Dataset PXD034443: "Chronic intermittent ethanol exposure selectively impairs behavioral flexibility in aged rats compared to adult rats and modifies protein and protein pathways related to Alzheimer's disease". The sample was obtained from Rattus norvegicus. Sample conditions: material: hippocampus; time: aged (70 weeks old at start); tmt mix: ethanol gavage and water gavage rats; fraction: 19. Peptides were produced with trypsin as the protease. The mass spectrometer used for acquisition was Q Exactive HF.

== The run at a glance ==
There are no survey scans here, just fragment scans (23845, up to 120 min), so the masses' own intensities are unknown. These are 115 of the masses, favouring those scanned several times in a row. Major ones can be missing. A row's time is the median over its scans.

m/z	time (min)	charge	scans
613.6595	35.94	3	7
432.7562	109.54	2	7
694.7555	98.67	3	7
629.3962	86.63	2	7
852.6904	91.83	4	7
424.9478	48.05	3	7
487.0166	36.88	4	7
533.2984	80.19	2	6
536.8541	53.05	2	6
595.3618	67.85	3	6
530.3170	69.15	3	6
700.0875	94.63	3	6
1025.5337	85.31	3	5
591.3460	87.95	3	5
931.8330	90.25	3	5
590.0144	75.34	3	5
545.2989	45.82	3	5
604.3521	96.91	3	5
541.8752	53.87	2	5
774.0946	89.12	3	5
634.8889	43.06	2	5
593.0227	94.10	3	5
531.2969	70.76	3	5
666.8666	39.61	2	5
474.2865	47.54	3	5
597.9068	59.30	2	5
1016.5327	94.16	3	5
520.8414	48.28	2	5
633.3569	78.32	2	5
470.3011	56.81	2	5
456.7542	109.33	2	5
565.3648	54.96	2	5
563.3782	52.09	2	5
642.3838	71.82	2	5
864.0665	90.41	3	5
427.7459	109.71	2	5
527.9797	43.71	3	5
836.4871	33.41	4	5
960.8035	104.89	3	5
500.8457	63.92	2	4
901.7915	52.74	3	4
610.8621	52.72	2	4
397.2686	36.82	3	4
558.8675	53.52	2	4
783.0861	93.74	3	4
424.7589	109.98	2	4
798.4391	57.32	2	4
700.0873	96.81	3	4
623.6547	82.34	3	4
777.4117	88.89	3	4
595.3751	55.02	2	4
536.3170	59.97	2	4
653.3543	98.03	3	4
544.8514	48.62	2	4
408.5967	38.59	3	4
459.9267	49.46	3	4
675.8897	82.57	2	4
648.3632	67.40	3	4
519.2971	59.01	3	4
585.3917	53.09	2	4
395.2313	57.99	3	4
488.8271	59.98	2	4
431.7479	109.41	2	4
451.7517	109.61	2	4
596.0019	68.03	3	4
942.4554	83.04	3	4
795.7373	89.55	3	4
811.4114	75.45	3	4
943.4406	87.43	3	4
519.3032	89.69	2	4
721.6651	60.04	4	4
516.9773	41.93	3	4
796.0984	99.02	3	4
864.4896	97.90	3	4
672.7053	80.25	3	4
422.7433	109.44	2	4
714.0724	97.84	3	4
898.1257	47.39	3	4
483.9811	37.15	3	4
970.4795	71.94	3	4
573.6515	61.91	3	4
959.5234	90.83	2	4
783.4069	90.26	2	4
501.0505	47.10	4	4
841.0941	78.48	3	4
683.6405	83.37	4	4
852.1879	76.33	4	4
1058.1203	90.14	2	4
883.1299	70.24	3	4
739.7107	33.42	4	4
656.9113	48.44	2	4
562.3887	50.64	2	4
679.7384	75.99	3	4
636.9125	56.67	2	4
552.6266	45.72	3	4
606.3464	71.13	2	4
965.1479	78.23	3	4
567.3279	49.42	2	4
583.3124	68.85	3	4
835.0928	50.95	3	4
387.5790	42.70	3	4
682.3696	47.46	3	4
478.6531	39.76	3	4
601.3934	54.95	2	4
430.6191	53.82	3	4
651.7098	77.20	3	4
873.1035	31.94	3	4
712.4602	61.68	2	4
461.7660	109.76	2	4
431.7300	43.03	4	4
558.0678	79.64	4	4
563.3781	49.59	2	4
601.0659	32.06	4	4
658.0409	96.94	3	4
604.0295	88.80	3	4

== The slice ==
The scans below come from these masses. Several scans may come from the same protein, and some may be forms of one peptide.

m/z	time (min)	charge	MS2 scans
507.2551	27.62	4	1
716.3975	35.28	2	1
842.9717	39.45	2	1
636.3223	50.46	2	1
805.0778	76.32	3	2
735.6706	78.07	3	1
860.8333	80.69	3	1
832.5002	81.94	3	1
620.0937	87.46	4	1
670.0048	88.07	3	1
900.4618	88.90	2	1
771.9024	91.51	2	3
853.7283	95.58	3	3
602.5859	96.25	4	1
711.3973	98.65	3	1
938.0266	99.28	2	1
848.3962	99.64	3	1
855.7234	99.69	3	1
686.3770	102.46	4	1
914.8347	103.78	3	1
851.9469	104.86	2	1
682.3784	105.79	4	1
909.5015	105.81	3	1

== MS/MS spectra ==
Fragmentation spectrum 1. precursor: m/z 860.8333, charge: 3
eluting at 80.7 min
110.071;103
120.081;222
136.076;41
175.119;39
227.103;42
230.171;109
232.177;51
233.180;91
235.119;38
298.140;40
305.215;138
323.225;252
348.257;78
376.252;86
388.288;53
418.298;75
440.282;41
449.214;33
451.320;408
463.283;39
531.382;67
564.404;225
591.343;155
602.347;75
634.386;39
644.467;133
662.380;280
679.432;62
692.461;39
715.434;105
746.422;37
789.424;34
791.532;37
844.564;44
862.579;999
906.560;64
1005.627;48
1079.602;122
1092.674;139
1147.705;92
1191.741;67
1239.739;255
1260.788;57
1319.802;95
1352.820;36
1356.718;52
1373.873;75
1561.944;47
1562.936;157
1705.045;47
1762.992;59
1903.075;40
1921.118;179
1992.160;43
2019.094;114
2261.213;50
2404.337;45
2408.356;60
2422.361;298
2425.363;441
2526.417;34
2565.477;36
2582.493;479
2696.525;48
Shortlist: unidentified

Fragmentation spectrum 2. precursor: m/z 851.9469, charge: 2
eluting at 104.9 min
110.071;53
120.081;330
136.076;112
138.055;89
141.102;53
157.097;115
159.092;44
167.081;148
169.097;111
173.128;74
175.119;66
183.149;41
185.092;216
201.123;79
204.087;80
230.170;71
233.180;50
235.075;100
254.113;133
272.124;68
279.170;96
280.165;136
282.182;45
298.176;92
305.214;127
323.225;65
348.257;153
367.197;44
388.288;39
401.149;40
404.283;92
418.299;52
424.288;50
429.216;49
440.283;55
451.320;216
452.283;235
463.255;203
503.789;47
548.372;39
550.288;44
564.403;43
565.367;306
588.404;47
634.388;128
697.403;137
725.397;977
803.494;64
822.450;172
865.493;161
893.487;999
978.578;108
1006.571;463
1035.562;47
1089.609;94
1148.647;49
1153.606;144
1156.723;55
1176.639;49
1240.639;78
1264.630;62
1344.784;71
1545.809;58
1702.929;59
Shortlist:
1) (tmtpro)-FLC(cam)PAIM(ox)SPSLF, probability 0.99
From: Ras/Rap GTPase-activating protein SynGAP (Syngap1, Q9QUH6) (or a close relative)
Assignments:
m/z 893.487: b5
m/z 725.397: b3
m/z 1006.571: b6
m/z 120.081: immonium F
m/z 565.367: b2
m/z 452.283: b1
m/z 185.092: int(SP)
m/z 463.255: y4
m/z 822.450: b4
m/z 865.493: a5
m/z 167.081: int(SP-H2O)
m/z 1153.606: b7
m/z 697.403: a3
m/z 280.165: int(PSL-H2O)
m/z 254.113: int(SPS-H2O)
m/z 305.214: tag ion
m/z 157.097: int(SP-CO)
m/z 169.097: int(PA)
m/z 978.578: a6
m/z 235.075: int(M(ox)S)
m/z 279.170: y2
m/z 1089.609: b7-CH4SO
m/z 298.176: int(PSL)
m/z 201.123: int(SL)
m/z 1240.639: b8
m/z 173.128: int(SL-CO)
m/z 272.124: int(SPS)
m/z 141.102: int(PA-CO)
m/z 424.288: a1
m/z 429.216: int(PAIM(ox))
m/z 1176.639: b8-CH4SO
m/z 282.182: int(PAI)
m/z 550.288: y5

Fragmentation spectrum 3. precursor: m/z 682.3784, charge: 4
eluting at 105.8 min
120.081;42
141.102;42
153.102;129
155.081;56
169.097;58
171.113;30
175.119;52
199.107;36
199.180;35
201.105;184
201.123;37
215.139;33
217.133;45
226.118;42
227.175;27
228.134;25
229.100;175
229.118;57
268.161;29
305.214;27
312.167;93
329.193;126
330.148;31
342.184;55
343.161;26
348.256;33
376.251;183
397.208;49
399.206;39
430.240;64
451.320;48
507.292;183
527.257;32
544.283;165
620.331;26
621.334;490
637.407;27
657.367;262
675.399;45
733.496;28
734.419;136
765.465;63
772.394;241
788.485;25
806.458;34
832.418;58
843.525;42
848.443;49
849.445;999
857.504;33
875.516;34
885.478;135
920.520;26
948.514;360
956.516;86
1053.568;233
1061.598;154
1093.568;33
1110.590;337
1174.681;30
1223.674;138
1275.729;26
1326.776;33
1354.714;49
Shortlist:
1) (tmtpro)-AMNLDVLLTPMLGPALDLNTPGR, probability 0.99
From: Fatty-acid amide hydrolase 1 (Faah, P97612)
Assignments:
m/z 849.445: b5
m/z 621.334: b3
m/z 948.514: b6
m/z 1110.590: y11
m/z 657.367: y6
m/z 772.394: y7
m/z 1053.568: y10
m/z 201.105: int(PM-CO)
m/z 376.251: b1
m/z 507.292: b2
m/z 229.100: int(PM)
m/z 544.283: y5
m/z 1061.598: b7
m/z 1223.674: y12
m/z 734.419: b4
m/z 885.478: y8
m/z 329.193: y3
m/z 312.167: y3-NH3
m/z 956.516: y9
m/z 430.240: y4
m/z 832.418: b5-NH3
m/z 169.097: int(PA)
m/z 229.118: int(LD)
m/z 155.081: int(GP)
m/z 342.184: int(PML)
m/z 175.119: y1
m/z 397.208: int(PALD)
m/z 1354.714: y13
m/z 141.102: int(PA-CO)
m/z 226.118: int(GPA)
m/z 399.206: int(PMLG)
m/z 201.123: int(LD-CO)
m/z 199.107: int(TP)
m/z 199.180: int(LL-CO)
m/z 1093.568: y11-NH3
m/z 348.256: a1
m/z 215.139: int(LT)
m/z 527.257: y5-NH3
m/z 330.148: int(TPM)
m/z 171.113: int(LG)
m/z 1174.681: b8
m/z 305.214: tag ion
m/z 227.175: int(LL)
m/z 1275.729: b9
m/z 920.520: a6
m/z 343.161: int(NLD)
m/z 228.134: int(NL)

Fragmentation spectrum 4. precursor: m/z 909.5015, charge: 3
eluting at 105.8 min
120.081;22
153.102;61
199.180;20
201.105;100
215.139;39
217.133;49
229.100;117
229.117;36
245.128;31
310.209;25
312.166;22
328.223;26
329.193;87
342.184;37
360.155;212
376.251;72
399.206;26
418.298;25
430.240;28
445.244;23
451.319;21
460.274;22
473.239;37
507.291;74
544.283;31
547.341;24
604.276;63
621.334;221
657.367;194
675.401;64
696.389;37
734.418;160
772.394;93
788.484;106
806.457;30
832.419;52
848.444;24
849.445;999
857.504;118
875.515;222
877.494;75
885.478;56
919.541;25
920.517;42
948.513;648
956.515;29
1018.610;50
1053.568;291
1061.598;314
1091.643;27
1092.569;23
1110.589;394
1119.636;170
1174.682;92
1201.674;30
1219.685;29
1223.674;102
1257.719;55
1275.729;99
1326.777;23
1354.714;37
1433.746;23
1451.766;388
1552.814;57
Same neutral mass as scan 3, in a different charge state and at about the same time. The peaks in common include that scan's y6, y7, y8, y9, y10, y11, y12 and y13.
Shortlist:
1) (tmtpro)-AMNLDVLLTPMLGPALDLNTPGR, probability 0.99
From: Fatty-acid amide hydrolase 1 (Faah, P97612)
Assignments:
m/z 849.445: b5
m/z 948.513: b6
m/z 1110.589: y11
m/z 1451.766: y14
m/z 1061.598: b7
m/z 1053.568: y10
m/z 621.334: b3
m/z 657.367: y6
m/z 734.418: b4
m/z 229.100: int(PM)
m/z 1223.674: y12
m/z 201.105: int(PM-CO)
m/z 1275.729: b9
m/z 772.394: y7
m/z 1174.682: b8
m/z 329.193: y3
m/z 507.291: b2
m/z 376.251: b1
m/z 1552.814: y15
m/z 885.478: y8
m/z 1257.719: b9-H2O
m/z 832.419: b5-NH3
m/z 920.517: a6
m/z 215.139: int(LT)
m/z 342.184: int(PML)
m/z 1354.714: y13
m/z 229.117: int(LD)
m/z 544.283: y5
m/z 956.515: y9
m/z 430.240: y4
m/z 328.223: int(LLT)
m/z 399.206: int(PMLG)
m/z 1092.569: y11-H2O
m/z 1433.746: y14-H2O
m/z 312.166: y3-NH3

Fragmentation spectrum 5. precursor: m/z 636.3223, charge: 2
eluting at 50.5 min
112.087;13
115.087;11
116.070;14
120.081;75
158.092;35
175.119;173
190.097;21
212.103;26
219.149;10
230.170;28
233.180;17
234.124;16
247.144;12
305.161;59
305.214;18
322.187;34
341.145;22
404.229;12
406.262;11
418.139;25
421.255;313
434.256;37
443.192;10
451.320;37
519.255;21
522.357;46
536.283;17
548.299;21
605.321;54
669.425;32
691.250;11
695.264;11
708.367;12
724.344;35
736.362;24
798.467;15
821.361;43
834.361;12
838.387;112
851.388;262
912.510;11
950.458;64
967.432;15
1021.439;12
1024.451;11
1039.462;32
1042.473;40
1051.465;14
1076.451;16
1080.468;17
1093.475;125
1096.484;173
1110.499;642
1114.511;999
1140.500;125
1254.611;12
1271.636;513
Shortlist:
1) (tmtpro)-ENGMDVFR, probability 0.99
From: Pyruvate carboxylase, mitochondrial (Pc, P52873)
Assignments:
m/z 1271.636: precursor
m/z 421.255: y3
m/z 851.388: b5
m/z 175.119: y1
m/z 838.387: y7
m/z 120.081: immonium F
m/z 950.458: b6
m/z 305.161: y2-NH3
m/z 605.321: b3
m/z 821.361: y7-NH3
m/z 434.256: b1
m/z 724.344: y6
m/z 158.092: y1-NH3
m/z 322.187: y2
m/z 418.139: int(NGMD)
m/z 736.362: b4
m/z 548.299: b2
m/z 519.255: y4-NH3
m/z 305.214: tag ion
m/z 536.283: y4
m/z 112.087: immonium R-NH3
m/z 404.229: y3-NH3
m/z 708.367: a4
m/z 834.361: b5-NH3
m/z 406.262: a1

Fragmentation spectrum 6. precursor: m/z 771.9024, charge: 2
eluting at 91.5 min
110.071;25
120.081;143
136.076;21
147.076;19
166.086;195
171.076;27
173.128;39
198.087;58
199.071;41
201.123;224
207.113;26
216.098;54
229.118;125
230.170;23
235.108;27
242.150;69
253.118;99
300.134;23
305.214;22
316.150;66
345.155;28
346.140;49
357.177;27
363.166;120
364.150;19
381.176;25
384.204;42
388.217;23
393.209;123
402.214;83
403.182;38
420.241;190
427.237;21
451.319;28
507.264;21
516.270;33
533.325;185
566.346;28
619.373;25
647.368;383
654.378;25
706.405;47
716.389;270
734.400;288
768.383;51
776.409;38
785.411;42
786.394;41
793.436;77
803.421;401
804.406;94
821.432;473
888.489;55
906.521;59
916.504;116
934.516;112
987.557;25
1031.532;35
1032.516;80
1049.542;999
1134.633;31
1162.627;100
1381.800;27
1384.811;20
Shortlist:
1) (tmtpro)-DLNSSIDLQSF, probability 0.99
From: Ras/Rap GTPase-activating protein SynGAP (Syngap1, Q9QUH6)
Assignments:
m/z 1049.542: b7
m/z 821.432: b5
m/z 803.421: b5-H2O
m/z 647.368: b3
m/z 734.400: b4
m/z 716.389: b4-H2O
m/z 201.123: int(SI)
m/z 166.086: y1
m/z 420.241: b1
m/z 533.325: b2
m/z 120.081: immonium F
m/z 229.118: int(ID)
m/z 363.166: y3-H2O
m/z 916.504: b6-H2O
m/z 934.516: b6
m/z 1162.627: b8
m/z 253.118: y2
m/z 804.406: b5-NH3
m/z 1032.516: b7-NH3
m/z 793.436: a5
m/z 242.150: int(LQ)
m/z 316.150: int(SID)
m/z 906.521: a6
m/z 198.087: int(QS-H2O)
m/z 216.098: int(QS)
m/z 706.405: a4
m/z 173.128: int(SI-CO)
m/z 403.182: int(SSID)
m/z 1031.532: b7-H2O
m/z 1134.633: a8
m/z 357.177: int(DLQ)
m/z 235.108: y2-H2O
m/z 381.176: y3
m/z 619.373: a3
m/z 305.214: tag ion
m/z 364.150: y3-NH3

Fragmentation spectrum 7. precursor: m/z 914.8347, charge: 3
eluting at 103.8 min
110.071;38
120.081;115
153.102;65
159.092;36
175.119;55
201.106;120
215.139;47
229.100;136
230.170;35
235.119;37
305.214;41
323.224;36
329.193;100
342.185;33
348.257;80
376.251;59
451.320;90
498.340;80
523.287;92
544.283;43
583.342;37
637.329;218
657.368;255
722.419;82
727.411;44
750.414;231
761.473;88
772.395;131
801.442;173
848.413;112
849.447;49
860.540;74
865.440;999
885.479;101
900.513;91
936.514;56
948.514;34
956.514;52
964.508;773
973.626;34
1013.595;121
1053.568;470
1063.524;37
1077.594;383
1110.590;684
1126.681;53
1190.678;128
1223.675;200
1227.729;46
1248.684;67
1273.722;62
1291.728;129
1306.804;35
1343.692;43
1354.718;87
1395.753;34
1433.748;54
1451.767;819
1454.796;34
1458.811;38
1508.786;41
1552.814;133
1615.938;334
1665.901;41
Relative to scan 3, this peptide measures about 16.00 Da heavier. The peaks in common include scan 3's y6, y7, y8, y9, y10, y11, y12 and y13. Shifted by that mass: that scan's b2 to 523.287, b3 to 637.329, b4 to 750.414, b5 to 865.440, b6 to 964.508.
Shortlist:
1) (tmtpro)-AM(ox)NLDVLLTPMLGPALDLNTPGR, probability 0.99
From: Fatty-acid amide hydrolase 1 (Faah, P97612)
Assignments:
m/z 865.440: b5
m/z 1451.767: y14
m/z 964.508: b6
m/z 1110.590: y11
m/z 1053.568: y10
m/z 1077.594: b7
m/z 657.368: y6
m/z 750.414: b4
m/z 637.329: b3
m/z 1223.675: y12
m/z 801.442: b5-CH4SO
m/z 229.100: int(PM)
m/z 1552.814: y15
m/z 772.395: y7
m/z 1291.728: b9
m/z 1190.678: b8
m/z 1013.595: b7-CH4SO
m/z 201.106: int(PM-CO)
m/z 848.413: b5-NH3
m/z 885.479: y8
m/z 329.193: y3
m/z 523.287: b2
m/z 900.513: b6-CH4SO
m/z 1354.718: y13
m/z 722.419: a4
m/z 348.257: a1
m/z 1273.722: b9-H2O
m/z 376.251: b1
m/z 936.514: a6
m/z 175.119: y1
m/z 1433.748: y14-H2O
m/z 1126.681: b8-CH4SO
m/z 956.514: y9
m/z 215.139: int(LT)
m/z 1227.729: b9-CH4SO
m/z 544.283: y5
m/z 305.214: tag ion
m/z 1665.901: y16
m/z 342.185: int(PML)

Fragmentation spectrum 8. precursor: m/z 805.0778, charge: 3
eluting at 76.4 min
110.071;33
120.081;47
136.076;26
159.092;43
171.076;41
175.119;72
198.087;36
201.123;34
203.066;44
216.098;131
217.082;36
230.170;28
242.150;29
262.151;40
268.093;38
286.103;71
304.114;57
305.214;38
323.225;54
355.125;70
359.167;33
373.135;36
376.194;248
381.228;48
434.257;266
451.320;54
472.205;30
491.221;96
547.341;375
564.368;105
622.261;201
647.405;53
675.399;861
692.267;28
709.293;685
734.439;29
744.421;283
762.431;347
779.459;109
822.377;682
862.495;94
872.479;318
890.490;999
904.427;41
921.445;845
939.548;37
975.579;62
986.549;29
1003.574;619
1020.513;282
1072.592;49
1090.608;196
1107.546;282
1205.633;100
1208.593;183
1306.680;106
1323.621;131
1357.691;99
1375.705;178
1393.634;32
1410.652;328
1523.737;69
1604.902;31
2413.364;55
Shortlist:
1) (tmtpro)-ELQSQISDTSVVLSMDNSR, probability 0.99
From: Keratin, type II cytoskeletal 8 (Krt8, Q10758) (or a close relative)
Assignments:
m/z 890.490: b5
m/z 675.399: b3
m/z 921.445: y8
m/z 709.293: y6
m/z 822.377: y7
m/z 1003.574: b6
m/z 547.341: b2
m/z 762.431: b4
m/z 1410.652: y13
m/z 872.479: b5-H2O
m/z 744.421: b4-H2O
m/z 1107.546: y10
m/z 1020.513: y9
m/z 434.257: b1
m/z 376.194: y3
m/z 622.261: y5
m/z 1090.608: b7
m/z 1208.593: y11
m/z 1375.705: b10-H2O
m/z 1323.621: y12
m/z 216.098: int(QS)
m/z 1306.680: b9
m/z 1205.633: b8
m/z 491.221: y4
m/z 862.495: a5
m/z 175.119: y1
m/z 286.103: int(SDT-H2O)
m/z 1523.737: y14
m/z 975.579: a6
m/z 304.114: int(SDT)
m/z 647.405: a3
m/z 1072.592: b7-H2O
m/z 203.066: int(SD)
m/z 904.427: y8-NH3
m/z 262.151: y2
m/z 305.214: tag ion
m/z 198.087: int(QS-H2O)
m/z 217.082: int(DT)
m/z 201.123: int(IS)
m/z 359.167: y3-NH3
m/z 1393.634: y13-NH3
m/z 986.549: b6-NH3
m/z 734.439: a4
m/z 242.150: int(LQ)
m/z 692.267: y6-NH3

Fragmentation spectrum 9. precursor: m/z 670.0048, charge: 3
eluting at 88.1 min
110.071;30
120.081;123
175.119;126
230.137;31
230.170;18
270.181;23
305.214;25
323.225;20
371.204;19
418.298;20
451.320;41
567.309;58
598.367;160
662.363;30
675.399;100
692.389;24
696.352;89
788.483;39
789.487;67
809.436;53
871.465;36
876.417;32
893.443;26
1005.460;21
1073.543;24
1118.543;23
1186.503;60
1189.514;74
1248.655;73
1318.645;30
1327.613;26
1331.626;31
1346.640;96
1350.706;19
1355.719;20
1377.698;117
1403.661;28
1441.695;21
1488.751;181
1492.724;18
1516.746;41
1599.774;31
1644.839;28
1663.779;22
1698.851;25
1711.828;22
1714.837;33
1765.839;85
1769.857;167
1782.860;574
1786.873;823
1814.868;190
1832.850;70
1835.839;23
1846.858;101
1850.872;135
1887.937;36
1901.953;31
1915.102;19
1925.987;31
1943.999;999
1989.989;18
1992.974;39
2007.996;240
Shortlist:
1) (tmtpro)-FDEILEASDGIM(ox)VAR plus a sodium ion in place of a proton (+21.982 Da), site not determined, probability 0.40
2) something unlisted, probability 0.60
From: Pyruvate kinase PKM (Pkm, P11980), if the peptide is right
Assignments:
m/z 2007.996: precursor
m/z 1488.751: a11
m/z 598.367: y6-CH4SO
m/z 175.119: y1
m/z 120.081: immonium F
m/z 1377.698: y13-CH4SO
m/z 1346.640: b9
m/z 696.352: b3
m/z 1248.655: y12-CH4SO
m/z 567.309: b2
m/z 809.436: b4
m/z 1516.746: b11
m/z 1599.774: b12-CH4SO
m/z 1318.645: a9
m/z 662.363: y6
m/z 1403.661: b10
m/z 893.443: y9-CH4SO
m/z 305.214: tag ion
m/z 1698.851: b13-CH4SO
m/z 1663.779: b12
m/z 1441.695: y13
m/z 1492.724: y14-CH4SO

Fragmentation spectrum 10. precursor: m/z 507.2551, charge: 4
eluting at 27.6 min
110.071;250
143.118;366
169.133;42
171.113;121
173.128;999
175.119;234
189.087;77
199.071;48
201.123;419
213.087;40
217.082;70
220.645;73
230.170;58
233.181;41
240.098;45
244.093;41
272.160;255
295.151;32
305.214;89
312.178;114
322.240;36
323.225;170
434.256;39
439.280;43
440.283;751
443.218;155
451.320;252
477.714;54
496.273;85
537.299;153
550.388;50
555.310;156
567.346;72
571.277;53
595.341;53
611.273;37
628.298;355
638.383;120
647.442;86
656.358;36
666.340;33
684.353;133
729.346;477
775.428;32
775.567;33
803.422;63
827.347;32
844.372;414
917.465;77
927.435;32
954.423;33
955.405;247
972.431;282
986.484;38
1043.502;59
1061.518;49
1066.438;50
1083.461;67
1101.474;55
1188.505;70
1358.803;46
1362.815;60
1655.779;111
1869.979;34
Shortlist:
1) (tmtpro)-TVAVYSEQDTGQMHR, probability 0.99
From: Pyruvate carboxylase, mitochondrial (Pc, P52873)
Assignments:
m/z 729.346: y6
m/z 844.372: y7
m/z 628.298: y5
m/z 972.431: y8
m/z 110.071: immonium H
m/z 955.405: y8-NH3
m/z 175.119: y1
m/z 443.218: y3
m/z 312.178: y2
m/z 305.214: tag ion
m/z 1188.505: y10
m/z 1083.461: y9-H2O
m/z 1101.474: y9
m/z 477.714: y8-H2O++
m/z 571.277: y4
m/z 611.273: y5-NH3
m/z 954.423: y8-H2O
m/z 827.347: y7-NH3
m/z 295.151: y2-NH3

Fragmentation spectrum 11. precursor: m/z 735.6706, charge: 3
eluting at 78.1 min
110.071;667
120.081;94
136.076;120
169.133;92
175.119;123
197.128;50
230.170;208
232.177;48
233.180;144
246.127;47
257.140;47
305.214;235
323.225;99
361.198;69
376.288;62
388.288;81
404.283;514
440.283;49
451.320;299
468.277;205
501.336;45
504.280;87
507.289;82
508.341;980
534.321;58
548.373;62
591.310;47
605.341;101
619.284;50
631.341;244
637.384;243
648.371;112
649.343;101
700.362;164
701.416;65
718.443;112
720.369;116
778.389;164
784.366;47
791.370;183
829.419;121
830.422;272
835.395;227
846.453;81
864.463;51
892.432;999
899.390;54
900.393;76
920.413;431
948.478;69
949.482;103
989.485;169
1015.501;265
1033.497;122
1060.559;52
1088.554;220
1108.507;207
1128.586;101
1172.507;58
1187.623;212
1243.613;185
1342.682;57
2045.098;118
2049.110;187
Shortlist:
1) (tmtpro)-YYC(cam)ELC(cam)LDDM(ox)LYAR, probability 0.99
From: Ras/Rap GTPase-activating protein SynGAP (Syngap1, Q9QUH6)
Assignments:
m/z 920.413: b4
m/z 631.341: b2
m/z 305.214: tag ion
m/z 835.395: y7-CH4SO
m/z 1108.507: y9-CH4SO
m/z 468.277: b1
m/z 791.370: b3
m/z 175.119: y1
m/z 1033.497: b5
m/z 136.076: immonium Y
m/z 720.369: y6-CH4SO
m/z 605.341: y5-CH4SO
m/z 948.478: y8-CH4SO
m/z 1172.507: y9
m/z 899.390: y7
m/z 440.283: a1
m/z 784.366: y6

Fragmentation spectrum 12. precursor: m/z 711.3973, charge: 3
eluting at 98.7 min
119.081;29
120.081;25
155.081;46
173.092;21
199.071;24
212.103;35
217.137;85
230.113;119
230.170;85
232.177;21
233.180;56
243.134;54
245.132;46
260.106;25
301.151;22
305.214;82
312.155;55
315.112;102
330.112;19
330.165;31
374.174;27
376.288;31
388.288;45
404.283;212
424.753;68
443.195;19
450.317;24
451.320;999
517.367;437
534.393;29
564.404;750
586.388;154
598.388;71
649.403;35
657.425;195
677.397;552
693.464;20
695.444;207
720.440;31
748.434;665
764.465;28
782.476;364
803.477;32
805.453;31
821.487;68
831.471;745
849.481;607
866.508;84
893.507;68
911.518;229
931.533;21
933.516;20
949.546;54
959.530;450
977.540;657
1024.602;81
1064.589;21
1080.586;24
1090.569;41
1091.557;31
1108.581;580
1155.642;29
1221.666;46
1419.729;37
Shortlist:
1) (tmtpro)-VIC(cam)ATQMLESMIK(tmtpro), probability 0.99
From: Pyruvate kinase PKM (Pkm, P11980)
Assignments:
m/z 451.320: y1
m/z 564.404: y2
m/z 831.471: b5-H2O
m/z 748.434: b4
m/z 977.540: b6
m/z 849.481: b5
m/z 1108.581: b7
m/z 677.397: b3
m/z 959.530: b6-H2O
m/z 517.367: b2
m/z 782.476: y4
m/z 911.518: y5
m/z 404.283: b1
m/z 695.444: y3
m/z 230.113: int(TQ)
m/z 217.137: int(ML-CO)
m/z 305.214: tag ion
m/z 1024.602: y6
m/z 821.487: a5
m/z 893.507: y5-H2O
m/z 312.155: int(LES-H2O)
m/z 949.546: a6
m/z 243.134: int(LE)
m/z 1221.666: b8
m/z 155.081: int(AT-H2O)
m/z 245.132: int(ML)
m/z 1090.569: b7-H2O
m/z 1419.729: b10-H2O
m/z 212.103: int(TQ-H2O)
m/z 649.403: a3
m/z 720.440: a4
m/z 330.165: int(LES)
m/z 376.288: a1
m/z 1091.557: b7-NH3
m/z 1155.642: y7
m/z 764.465: y4-H2O
m/z 374.174: int(MLE)
m/z 260.106: int(QM)
m/z 1080.586: a7
m/z 301.151: int(ATQ)
m/z 173.092: int(AT)

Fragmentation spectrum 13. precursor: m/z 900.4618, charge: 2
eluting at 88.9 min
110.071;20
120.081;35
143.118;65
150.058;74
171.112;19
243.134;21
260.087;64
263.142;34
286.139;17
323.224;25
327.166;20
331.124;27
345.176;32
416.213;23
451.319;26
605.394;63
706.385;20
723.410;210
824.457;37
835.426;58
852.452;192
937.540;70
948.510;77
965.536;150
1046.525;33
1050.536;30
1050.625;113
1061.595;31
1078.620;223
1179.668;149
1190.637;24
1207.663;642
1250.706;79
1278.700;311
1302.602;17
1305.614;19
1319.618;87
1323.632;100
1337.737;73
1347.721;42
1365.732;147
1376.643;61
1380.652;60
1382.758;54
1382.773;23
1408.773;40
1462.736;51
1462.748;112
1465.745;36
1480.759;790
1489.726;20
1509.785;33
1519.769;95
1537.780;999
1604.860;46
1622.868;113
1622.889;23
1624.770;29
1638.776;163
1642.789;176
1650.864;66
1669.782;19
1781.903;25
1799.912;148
Shortlist:
1) (tmtpro)-RFDEILEASDGIM, probability 0.99
From: Pyruvate kinase PKM (Pkm, P11980)
Assignments:
m/z 1537.780: b11
m/z 1480.759: b10
m/z 1207.663: b7
m/z 1278.700: b8
m/z 1078.620: b6
m/z 723.410: b3
m/z 852.452: b4
m/z 965.536: b5
m/z 1179.668: a7
m/z 1799.912: precursor
m/z 1365.732: b9
m/z 1050.625: a6
m/z 1622.868: a12
m/z 1462.748: b10-H2O
m/z 1519.769: b11-H2O
m/z 1250.706: a8
m/z 948.510: b5-NH3
m/z 150.058: y1
m/z 1337.737: a9
m/z 937.540: a5
m/z 1650.864: b12
m/z 143.118: int(GI-CO)
m/z 260.087: int(SDG)
m/z 835.426: b4-NH3
m/z 1347.721: b9-H2O
m/z 824.457: a4
m/z 120.081: immonium F
m/z 263.142: y2
m/z 1509.785: a11
m/z 1061.595: b6-NH3
m/z 331.124: int(ASDG)
m/z 1190.637: b7-NH3
m/z 243.134: int(EI)
m/z 706.385: b3-NH3
m/z 171.112: int(GI)
m/z 286.139: int(DGI)

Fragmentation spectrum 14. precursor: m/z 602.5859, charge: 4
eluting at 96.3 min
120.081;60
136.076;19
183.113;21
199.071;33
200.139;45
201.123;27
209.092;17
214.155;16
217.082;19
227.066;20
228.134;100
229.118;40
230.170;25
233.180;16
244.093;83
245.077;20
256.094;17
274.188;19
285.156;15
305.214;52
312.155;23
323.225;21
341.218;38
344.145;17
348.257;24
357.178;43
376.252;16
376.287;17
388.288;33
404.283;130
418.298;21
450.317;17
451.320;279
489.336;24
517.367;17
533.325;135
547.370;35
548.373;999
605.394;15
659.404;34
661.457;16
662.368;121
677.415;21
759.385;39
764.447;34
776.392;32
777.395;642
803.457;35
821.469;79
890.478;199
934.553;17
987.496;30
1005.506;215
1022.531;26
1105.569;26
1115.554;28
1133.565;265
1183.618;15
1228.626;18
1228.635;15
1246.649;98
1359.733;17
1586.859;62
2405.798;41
Shortlist:
1) (tmtpro)-VEEDLDQILNLGSEPK(tmtpro), probability 0.99
From: HCLS1-binding protein 3 (RGD1311331_predicted, A6HAL7)
Assignments:
m/z 548.373: y2
m/z 777.395: b4
m/z 451.320: y1
m/z 1133.565: b7
m/z 1005.506: b6
m/z 890.478: b5
m/z 533.325: b2
m/z 404.283: b1
m/z 662.368: b3
m/z 228.134: int(LN)
m/z 1246.649: b8
m/z 244.093: int(DQ)
m/z 821.469: y5
m/z 1586.859: b11
m/z 305.214: tag ion
m/z 200.139: int(LN-CO)
m/z 357.178: int(LDQ)
m/z 229.118: int(DL)
m/z 759.385: b4-H2O
m/z 341.218: int(ILN)
m/z 803.457: y5-H2O
m/z 764.447: y4
m/z 659.404: y3-H2O
m/z 199.071: int(SE-H2O)
m/z 987.496: b6-H2O
m/z 1115.554: b7-H2O
m/z 201.123: int(DL-CO)
m/z 1105.569: a7
m/z 677.415: y3
m/z 227.066: int(ED-H2O)
m/z 245.077: int(ED)
m/z 217.082: int(SE)
m/z 376.287: a1
m/z 1359.733: b9
m/z 934.553: y6
m/z 344.145: int(DLD)
m/z 285.156: int(NLG)
m/z 1228.635: b8-H2O

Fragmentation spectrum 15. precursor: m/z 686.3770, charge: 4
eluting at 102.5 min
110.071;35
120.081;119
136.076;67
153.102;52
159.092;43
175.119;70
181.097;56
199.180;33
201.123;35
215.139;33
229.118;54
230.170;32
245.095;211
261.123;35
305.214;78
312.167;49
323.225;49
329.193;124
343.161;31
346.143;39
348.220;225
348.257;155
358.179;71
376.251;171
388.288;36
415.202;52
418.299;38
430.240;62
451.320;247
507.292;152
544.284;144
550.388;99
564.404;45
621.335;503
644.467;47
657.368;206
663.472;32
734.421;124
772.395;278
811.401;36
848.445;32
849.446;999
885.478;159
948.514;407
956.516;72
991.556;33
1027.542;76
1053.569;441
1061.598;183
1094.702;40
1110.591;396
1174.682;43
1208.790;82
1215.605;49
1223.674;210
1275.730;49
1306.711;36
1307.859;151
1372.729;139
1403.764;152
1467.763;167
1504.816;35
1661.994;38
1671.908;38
Same neutral mass as scan 7, in a different charge state. A modification may sit on another residue here, which would move the fragments between the two sites. Recurring here: scan 7's y5, y6, y7, y8, y9, y10, y11 and y12.
Shortlist:
1) (tmtpro)-AMNLDVLLTPM(ox)LGPALDLNTPGR, probability 0.99
From: Fatty-acid amide hydrolase 1 (Faah, P97612)
Assignments:
m/z 849.446: b5
m/z 621.335: b3
m/z 1053.569: y10
m/z 948.514: b6
m/z 1110.591: y11
m/z 772.395: y7
m/z 245.095: int(PM(ox))
m/z 1223.674: y12
m/z 657.368: y6
m/z 1061.598: b7
m/z 376.251: b1
m/z 1467.763: y14
m/z 885.478: y8
m/z 348.257: a1
m/z 507.292: b2
m/z 1403.764: y14-CH4SO
m/z 544.284: y5
m/z 734.421: b4
m/z 329.193: y3
m/z 305.214: tag ion
m/z 956.516: y9
m/z 358.179: int(PM(ox)L)
m/z 175.119: y1
m/z 430.240: y4
m/z 229.118: int(LD)
m/z 415.202: int(PM(ox)LG)
m/z 312.167: y3-NH3
m/z 1275.730: b9
m/z 1174.682: b8
m/z 346.143: int(TPM(ox))
m/z 1671.908: b13-H2O
m/z 1306.711: y13-CH4SO
m/z 201.123: int(LD-CO)
m/z 1504.816: y15-CH4SO
m/z 215.139: int(LT)
m/z 343.161: int(NLD)

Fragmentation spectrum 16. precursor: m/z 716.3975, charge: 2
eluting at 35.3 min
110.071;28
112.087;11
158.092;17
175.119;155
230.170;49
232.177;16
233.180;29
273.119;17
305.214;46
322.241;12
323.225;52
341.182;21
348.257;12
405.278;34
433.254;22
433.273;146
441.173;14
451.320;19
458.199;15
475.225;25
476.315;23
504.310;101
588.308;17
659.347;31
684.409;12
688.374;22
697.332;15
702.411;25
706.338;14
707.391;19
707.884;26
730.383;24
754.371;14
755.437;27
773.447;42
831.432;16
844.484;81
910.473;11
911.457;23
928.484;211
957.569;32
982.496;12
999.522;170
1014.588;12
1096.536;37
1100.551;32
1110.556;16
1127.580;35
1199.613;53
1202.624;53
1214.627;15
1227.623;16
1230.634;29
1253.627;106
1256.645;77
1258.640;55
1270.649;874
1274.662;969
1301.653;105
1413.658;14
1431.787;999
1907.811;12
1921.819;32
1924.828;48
Shortlist:
1) (tmtpro)-QAPTAALGQDR, probability 0.99
From: Emerin (Emd, Q63190)
Assignments:
m/z 1431.787: precursor
m/z 928.484: y9
m/z 999.522: y10
m/z 175.119: y1
m/z 433.273: b1
m/z 504.310: b2
m/z 844.484: b6
m/z 305.214: tag ion
m/z 773.447: b5
m/z 405.278: a1
m/z 957.569: b7
m/z 659.347: y6
m/z 755.437: b5-H2O
m/z 707.884: precursor-NH3++
m/z 475.225: y4
m/z 702.411: b4
m/z 730.383: y7
m/z 476.315: a2
m/z 911.457: y9-NH3
m/z 341.182: int(APTA)
m/z 707.391: precursor-H2O++
m/z 273.119: y2-NH3
m/z 158.092: y1-NH3
m/z 588.308: y5
m/z 831.432: y8
m/z 458.199: y4-NH3
m/z 982.496: y10-NH3
m/z 1014.588: b8
m/z 910.473: y9-H2O
m/z 112.087: immonium R-NH3

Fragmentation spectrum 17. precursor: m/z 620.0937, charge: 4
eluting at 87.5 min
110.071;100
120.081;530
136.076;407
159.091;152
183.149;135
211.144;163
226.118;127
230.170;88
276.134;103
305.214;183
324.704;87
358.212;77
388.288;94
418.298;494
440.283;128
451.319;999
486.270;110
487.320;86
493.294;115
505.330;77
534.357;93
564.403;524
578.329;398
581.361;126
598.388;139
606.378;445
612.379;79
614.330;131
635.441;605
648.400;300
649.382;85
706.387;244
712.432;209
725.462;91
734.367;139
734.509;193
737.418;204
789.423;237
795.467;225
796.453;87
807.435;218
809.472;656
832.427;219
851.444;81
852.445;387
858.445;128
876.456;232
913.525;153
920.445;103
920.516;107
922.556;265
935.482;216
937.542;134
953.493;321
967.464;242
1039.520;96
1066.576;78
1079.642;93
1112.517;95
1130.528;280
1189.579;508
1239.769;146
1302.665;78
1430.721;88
Shortlist:
1) (tmtpro)-LC(cam)QTC(cam)YPLFQQVAIK(tmtpro), probability 0.99
From: Osteoclastogenesis associated transmembrane protein 1 (Ostm1, Q4QQU9)
Assignments:
m/z 451.319: y1
m/z 635.441: y3
m/z 120.081: immonium F
m/z 564.403: y2
m/z 418.298: b1
m/z 136.076: immonium Y
m/z 578.329: b2
m/z 1130.528: b6
m/z 706.387: b3
m/z 967.464: b5
m/z 789.423: b4-H2O
m/z 807.435: b4
m/z 734.509: y4
m/z 305.214: tag ion
m/z 614.330: int(PLFQQ)
m/z 486.270: int(PLFQ)
m/z 1112.517: b6-H2O
m/z 358.212: int(PLF)

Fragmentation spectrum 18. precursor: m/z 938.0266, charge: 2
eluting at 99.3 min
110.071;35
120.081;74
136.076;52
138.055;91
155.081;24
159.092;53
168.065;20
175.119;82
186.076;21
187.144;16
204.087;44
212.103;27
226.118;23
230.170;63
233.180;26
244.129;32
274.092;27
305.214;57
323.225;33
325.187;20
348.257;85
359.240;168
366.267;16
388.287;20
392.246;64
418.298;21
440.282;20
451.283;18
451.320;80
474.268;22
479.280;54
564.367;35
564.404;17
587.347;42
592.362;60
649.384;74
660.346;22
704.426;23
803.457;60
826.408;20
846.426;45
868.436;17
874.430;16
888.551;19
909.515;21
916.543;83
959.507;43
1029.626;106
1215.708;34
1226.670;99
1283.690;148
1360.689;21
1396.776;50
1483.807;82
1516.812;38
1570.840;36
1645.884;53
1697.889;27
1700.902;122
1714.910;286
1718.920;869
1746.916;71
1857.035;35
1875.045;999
Shortlist:
1) (tmtpro)-SSLGPGLLWWDLAR, probability 0.99
From: Sodium/iodide cotransporter (Slc5a5, Q63008)
Assignments:
m/z 1875.045: precursor
m/z 359.240: y3
m/z 1283.690: y11
m/z 1029.626: b8
m/z 1226.670: y10
m/z 916.543: b7
m/z 175.119: y1
m/z 1483.807: y13
m/z 649.384: b4
m/z 392.246: b1
m/z 592.362: b3
m/z 803.457: b6
m/z 305.214: tag ion
m/z 479.280: b2
m/z 159.092: immonium W
m/z 1396.776: y12
m/z 846.426: y6
m/z 959.507: y7
m/z 1516.812: b11
m/z 564.367: a3
m/z 1215.708: b9
m/z 212.103: int(GPG)
m/z 660.346: y5
m/z 474.268: y4
m/z 325.187: int(LGPG)
m/z 888.551: a7
m/z 451.283: a2

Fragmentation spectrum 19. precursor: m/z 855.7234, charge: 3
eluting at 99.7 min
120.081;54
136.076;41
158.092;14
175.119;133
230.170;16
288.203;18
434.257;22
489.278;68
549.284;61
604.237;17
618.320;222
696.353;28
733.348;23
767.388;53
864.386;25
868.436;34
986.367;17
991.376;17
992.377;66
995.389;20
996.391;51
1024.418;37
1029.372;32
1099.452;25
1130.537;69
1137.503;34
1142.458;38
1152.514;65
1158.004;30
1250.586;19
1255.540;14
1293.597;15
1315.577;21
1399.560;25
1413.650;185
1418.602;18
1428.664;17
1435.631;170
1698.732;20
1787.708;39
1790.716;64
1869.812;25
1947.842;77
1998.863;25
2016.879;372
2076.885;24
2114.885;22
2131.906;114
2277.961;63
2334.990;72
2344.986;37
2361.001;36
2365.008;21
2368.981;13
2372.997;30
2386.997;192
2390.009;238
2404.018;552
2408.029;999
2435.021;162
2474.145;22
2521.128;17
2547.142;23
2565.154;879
Shortlist:
1) (tmtpro)-EDFATFDYILC(cam)MDESNLR with a sodium ion in place of a proton (+21.982 Da); the site is not settled, probability 0.90
From: Low molecular weight phosphotyrosine protein phosphatase (Acp1, P41498)
Assignments:
m/z 2565.154: precursor
m/z 2016.879: y16
m/z 618.320: y5
m/z 1413.650: y11
m/z 175.119: y1
m/z 2131.906: y17
m/z 1947.842: b13
m/z 489.278: y4
m/z 1152.514: b7
m/z 2277.961: b16
m/z 549.284: b2
m/z 120.081: immonium F
m/z 767.388: b4
m/z 136.076: immonium Y
m/z 1024.418: y8
m/z 868.436: b5
m/z 1137.503: y9
m/z 696.353: b3
m/z 864.386: y7
m/z 1998.863: y16-H2O
m/z 1869.812: y15
m/z 2076.885: b14
m/z 733.348: y6
m/z 2114.885: y17-NH3
m/z 434.257: b1
m/z 1315.577: b8
m/z 1250.586: y10
m/z 288.203: y2
m/z 1428.664: b9
m/z 158.092: y1-NH3

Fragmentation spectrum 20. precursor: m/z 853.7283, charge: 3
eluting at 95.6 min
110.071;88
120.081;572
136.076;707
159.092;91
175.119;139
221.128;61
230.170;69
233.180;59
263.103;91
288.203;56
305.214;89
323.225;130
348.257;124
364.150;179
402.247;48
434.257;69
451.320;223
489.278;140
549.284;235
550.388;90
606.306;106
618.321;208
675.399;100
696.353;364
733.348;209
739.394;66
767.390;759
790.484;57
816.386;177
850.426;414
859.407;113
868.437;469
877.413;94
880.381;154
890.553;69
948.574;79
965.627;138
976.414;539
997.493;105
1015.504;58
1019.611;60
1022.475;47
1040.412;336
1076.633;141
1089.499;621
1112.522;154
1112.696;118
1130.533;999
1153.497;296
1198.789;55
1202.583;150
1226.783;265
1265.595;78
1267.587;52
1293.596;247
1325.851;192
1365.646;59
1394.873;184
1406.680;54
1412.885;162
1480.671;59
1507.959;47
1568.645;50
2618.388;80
Compared with scan 19, this peptide measures about 5.99 Da lighter. Recurring here: that scan's b3, b4, b5, y1, y2, y4, y5 and y6.
Shortlist:
1) (tmtpro)-EDFATFDYILC(cam)M(ox)DESNLR, probability 0.99
From: Low molecular weight phosphotyrosine protein phosphatase (Acp1, P41498)
Assignments:
m/z 1130.533: b7
m/z 767.390: b4
m/z 136.076: immonium Y
m/z 1089.499: y9-CH4SO
m/z 120.081: immonium F
m/z 976.414: y8-CH4SO
m/z 868.437: b5
m/z 850.426: b5-H2O
m/z 696.353: b3
m/z 1040.412: y8
m/z 1153.497: y9
m/z 1293.596: b8
m/z 549.284: b2
m/z 733.348: y6
m/z 618.321: y5
m/z 364.150: int(TFD)
m/z 816.386: y7-CH4SO
m/z 880.381: y7
m/z 1112.522: b7-H2O
m/z 1202.583: y10-CH4SO
m/z 489.278: y4
m/z 175.119: y1
m/z 997.493: b6-H2O
m/z 263.103: int(DF)
m/z 305.214: tag ion
m/z 1265.595: a8
m/z 434.257: b1
m/z 739.394: a4
m/z 1365.646: y11-CH4SO
m/z 1480.671: y12-CH4SO
m/z 1015.504: b6
m/z 288.203: y2
m/z 1406.680: b9
m/z 402.247: y3

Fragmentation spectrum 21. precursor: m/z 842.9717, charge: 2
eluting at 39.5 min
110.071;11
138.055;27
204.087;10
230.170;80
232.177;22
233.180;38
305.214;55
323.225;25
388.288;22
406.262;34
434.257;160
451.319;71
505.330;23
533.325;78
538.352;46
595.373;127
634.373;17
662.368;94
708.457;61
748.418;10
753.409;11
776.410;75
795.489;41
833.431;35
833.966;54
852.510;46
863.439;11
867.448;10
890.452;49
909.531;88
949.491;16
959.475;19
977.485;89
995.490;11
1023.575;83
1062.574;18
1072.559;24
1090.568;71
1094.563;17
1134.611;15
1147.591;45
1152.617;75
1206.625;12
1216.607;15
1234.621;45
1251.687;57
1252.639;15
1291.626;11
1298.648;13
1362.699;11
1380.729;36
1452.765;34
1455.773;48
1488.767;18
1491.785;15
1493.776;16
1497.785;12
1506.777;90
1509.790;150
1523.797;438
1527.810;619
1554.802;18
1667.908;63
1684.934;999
Shortlist:
1) (tmtpro)-EVENGGSLGSK(tmtpro), probability 0.99
From: Pyruvate kinase PKM (Pkm, P11980)
Assignments:
m/z 1684.934: precursor
m/z 434.257: b1
m/z 595.373: y3
m/z 662.368: b3
m/z 977.485: b7
m/z 909.531: y7
m/z 1023.575: y8
m/z 533.325: b2
m/z 776.410: b4
m/z 1152.617: y9
m/z 451.319: y1
m/z 1090.568: b8
m/z 708.457: y4
m/z 1251.687: y10
m/z 305.214: tag ion
m/z 833.966: precursor-H2O++
m/z 890.452: b6
m/z 852.510: y6
m/z 538.352: y2
m/z 1147.591: b9
m/z 1234.621: b10
m/z 795.489: y5
m/z 833.431: b5
m/z 406.262: a1
m/z 1072.559: b8-H2O
m/z 505.330: a2
m/z 959.475: b7-H2O
m/z 1062.574: a8
m/z 634.373: a3
m/z 949.491: a7
m/z 1134.611: y9-H2O
m/z 1216.607: b10-H2O
m/z 1206.625: a10
m/z 748.418: a4

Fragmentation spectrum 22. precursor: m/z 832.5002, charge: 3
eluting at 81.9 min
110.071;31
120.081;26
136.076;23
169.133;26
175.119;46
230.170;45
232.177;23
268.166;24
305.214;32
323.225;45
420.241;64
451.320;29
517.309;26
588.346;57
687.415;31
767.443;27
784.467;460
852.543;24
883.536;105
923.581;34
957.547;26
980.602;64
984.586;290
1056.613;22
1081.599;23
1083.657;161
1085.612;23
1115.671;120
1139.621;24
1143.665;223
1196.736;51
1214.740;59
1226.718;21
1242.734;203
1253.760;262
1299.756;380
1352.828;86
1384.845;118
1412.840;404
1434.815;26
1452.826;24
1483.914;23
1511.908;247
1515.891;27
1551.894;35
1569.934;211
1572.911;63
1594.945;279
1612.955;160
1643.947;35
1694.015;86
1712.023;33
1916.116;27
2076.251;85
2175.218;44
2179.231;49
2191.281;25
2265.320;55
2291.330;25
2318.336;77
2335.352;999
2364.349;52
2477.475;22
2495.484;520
Shortlist:
1) (tmtpro)-DK(tmtpro)AGYVGLVTVPVATLAGR, probability 0.99
From: Ras/Rap GTPase-activating protein SynGAP (Syngap1, Q9QUH6)
Assignments:
m/z 2495.484: precursor
m/z 784.467: y8
m/z 1412.840: b8
m/z 1299.756: b7
m/z 984.586: y10
m/z 1594.945: b10-H2O
m/z 1253.760: y13
m/z 1511.908: b9
m/z 1143.665: b5
m/z 1242.734: b6
m/z 1083.657: y11
m/z 1612.955: b10
m/z 1115.671: a5
m/z 1384.845: a8
m/z 883.536: y9
m/z 1694.015: b11-H2O
m/z 1352.828: y14
m/z 2076.251: y18
m/z 980.602: b4
m/z 420.241: b1
m/z 1572.911: y16
m/z 1214.740: a6
m/z 588.346: y6
m/z 1196.736: y12
m/z 175.119: y1
m/z 1643.947: y17
m/z 923.581: b3
m/z 1712.023: b11
m/z 305.214: tag ion
m/z 687.415: y7
m/z 767.443: y8-NH3
m/z 1515.891: y15
m/z 517.309: y5
m/z 268.166: int(PVA)
m/z 852.543: b2
m/z 1483.914: a9
m/z 136.076: immonium Y

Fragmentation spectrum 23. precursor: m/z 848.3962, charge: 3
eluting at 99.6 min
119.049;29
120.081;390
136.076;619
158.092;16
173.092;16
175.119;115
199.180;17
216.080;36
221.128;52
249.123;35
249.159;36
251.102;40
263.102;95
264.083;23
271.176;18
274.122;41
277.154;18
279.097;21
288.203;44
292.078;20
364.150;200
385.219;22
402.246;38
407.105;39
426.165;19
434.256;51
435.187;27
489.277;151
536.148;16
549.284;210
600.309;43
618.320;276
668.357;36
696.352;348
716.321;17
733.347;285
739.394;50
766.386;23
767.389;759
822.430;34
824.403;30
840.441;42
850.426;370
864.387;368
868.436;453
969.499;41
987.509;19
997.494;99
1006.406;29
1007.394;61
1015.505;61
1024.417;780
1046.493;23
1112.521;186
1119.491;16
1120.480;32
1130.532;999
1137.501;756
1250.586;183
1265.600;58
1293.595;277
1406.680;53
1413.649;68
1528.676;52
Relative to scan 20, this peptide measures about 16.00 Da lighter. The peaks in common include scan 20's b8, b9, y1, y2, y3, y4, y5 and y6. Moved by the same mass: scan 20's y7 to 864.387, y8 to 1024.417, y9 to 1137.501.
Shortlist:
1) (tmtpro)-EDFATFDYILC(cam)MDESNLR, probability 0.99
From: Low molecular weight phosphotyrosine protein phosphatase (Acp1, P41498)
Assignments:
m/z 1130.532: b7
m/z 1024.417: y8
m/z 767.389: b4
m/z 1137.501: y9
m/z 136.076: immonium Y
m/z 868.436: b5
m/z 120.081: immonium F
m/z 850.426: b5-H2O
m/z 864.387: y7
m/z 696.352: b3
m/z 733.347: y6
m/z 1293.595: b8
m/z 618.320: y5
m/z 549.284: b2
m/z 364.150: int(TFD)
m/z 1112.521: b7-H2O
m/z 1250.586: y10
m/z 489.277: y4
m/z 175.119: y1
m/z 997.494: b6-H2O
m/z 263.102: int(DF)
m/z 1413.649: y11
m/z 1015.505: b6
m/z 1007.394: y8-NH3
m/z 1265.600: a8
m/z 1406.680: b9
m/z 1528.676: y12
m/z 221.128: int(TF-CO)
m/z 434.256: b1
m/z 739.394: a4
m/z 288.203: y2
m/z 600.309: y5-H2O
m/z 840.441: a5
m/z 274.122: int(LC(cam))
m/z 251.102: int(DY-CO)
m/z 407.105: int(C(cam)MD)
m/z 402.246: y3
m/z 249.159: int(YI-CO)
m/z 668.357: a3
m/z 249.123: int(TF)
m/z 1120.480: y9-NH3
m/z 1006.406: y8-H2O
m/z 435.187: int(DFAT)
m/z 264.083: int(C(cam)M-CO)
m/z 385.219: y3-NH3
m/z 279.097: int(DY)
m/z 292.078: int(C(cam)M)
m/z 987.509: a6
m/z 426.165: int(FDY)
m/z 277.154: int(YI)
m/z 271.176: y2-NH3
m/z 716.321: y6-NH3
m/z 158.092: y1-NH3
m/z 173.092: int(AT)
m/z 536.148: int(C(cam)MDE)
m/z 1119.491: y9-H2O

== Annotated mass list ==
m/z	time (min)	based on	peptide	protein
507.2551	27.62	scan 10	(tmtpro)-TVAVYSEQDTGQMHR	Pc
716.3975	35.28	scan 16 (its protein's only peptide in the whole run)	(tmtpro)-QAPTAALGQDR	Emd (rests on one peptide)
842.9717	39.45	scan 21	(tmtpro)-EVENGGSLGSK(tmtpro)	Pkm
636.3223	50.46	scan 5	(tmtpro)-ENGMDVFR	Pc
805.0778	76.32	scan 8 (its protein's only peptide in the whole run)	(tmtpro)-ELQSQISDTSVVLSMDNSR	Krt8 (or a close relative) (rests on one peptide)
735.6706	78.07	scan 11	(tmtpro)-YYC(cam)ELC(cam)LDDM(ox)LYAR	Syngap1
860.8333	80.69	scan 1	unknown	-
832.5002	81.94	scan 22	(tmtpro)-DK(tmtpro)AGYVGLVTVPVATLAGR	Syngap1
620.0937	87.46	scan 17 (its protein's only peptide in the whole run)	(tmtpro)-LC(cam)QTC(cam)YPLFQQVAIK(tmtpro)	Ostm1 (rests on one peptide)
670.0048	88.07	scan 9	(tmtpro)-FDEILEASDGIM(ox)VAR + a sodium ion in place of a proton (+21.982 Da) (site open) (only a guess)	Pkm, if the peptide is right
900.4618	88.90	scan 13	(tmtpro)-RFDEILEASDGIM	Pkm
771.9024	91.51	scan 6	(tmtpro)-DLNSSIDLQSF	Syngap1
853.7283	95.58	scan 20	(tmtpro)-EDFATFDYILC(cam)M(ox)DESNLR	Acp1
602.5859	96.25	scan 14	(tmtpro)-VEEDLDQILNLGSEPK(tmtpro)	HCLS1-binding protein 3 (A6HAL7)
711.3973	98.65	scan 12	(tmtpro)-VIC(cam)ATQMLESMIK(tmtpro)	Pkm
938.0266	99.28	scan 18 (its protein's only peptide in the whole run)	(tmtpro)-SSLGPGLLWWDLAR	Slc5a5 (rests on one peptide)
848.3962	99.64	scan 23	(tmtpro)-EDFATFDYILC(cam)MDESNLR	Acp1
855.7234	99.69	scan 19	(tmtpro)-EDFATFDYILC(cam)MDESNLR with a sodium ion in place of a proton (+21.982 Da); the site is not settled	Acp1
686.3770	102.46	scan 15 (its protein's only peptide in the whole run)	(tmtpro)-AMNLDVLLTPM(ox)LGPALDLNTPGR	Faah (rests on one peptide)
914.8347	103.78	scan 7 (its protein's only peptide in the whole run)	(tmtpro)-AM(ox)NLDVLLTPMLGPALDLNTPGR	Faah (rests on one peptide)
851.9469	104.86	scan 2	(tmtpro)-FLC(cam)PAIM(ox)SPSLF	Syngap1 (or a close relative)
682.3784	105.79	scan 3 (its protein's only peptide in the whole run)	(tmtpro)-AMNLDVLLTPMLGPALDLNTPGR	Faah (rests on one peptide)
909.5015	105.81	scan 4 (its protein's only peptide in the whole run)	(tmtpro)-AMNLDVLLTPMLGPALDLNTPGR	Faah (rests on one peptide)

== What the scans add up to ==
- Scans 2, 6, 11 and 22: 4 peptides of Ras/Rap GTPase-activating protein SynGAP (Syngap1, Q9QUH6). These scans cover residues 280-293, 338-356, 597-608 and 762-772 of its 1308 residues. 1 of the peptides could also come from a close relative.
- Scans 5 and 10: 2 peptides of Pyruvate carboxylase, mitochondrial (Pc, P52873). These scans cover residues 63-77 and 668-675 of its 1178 residues.
- Scans 12, 13 and 21: 3 peptides of Pyruvate kinase PKM (Pkm, P11980). These scans cover residues 196-206, 279-291 and 324-336 of its 531 residues. Scan 9 may belong here too.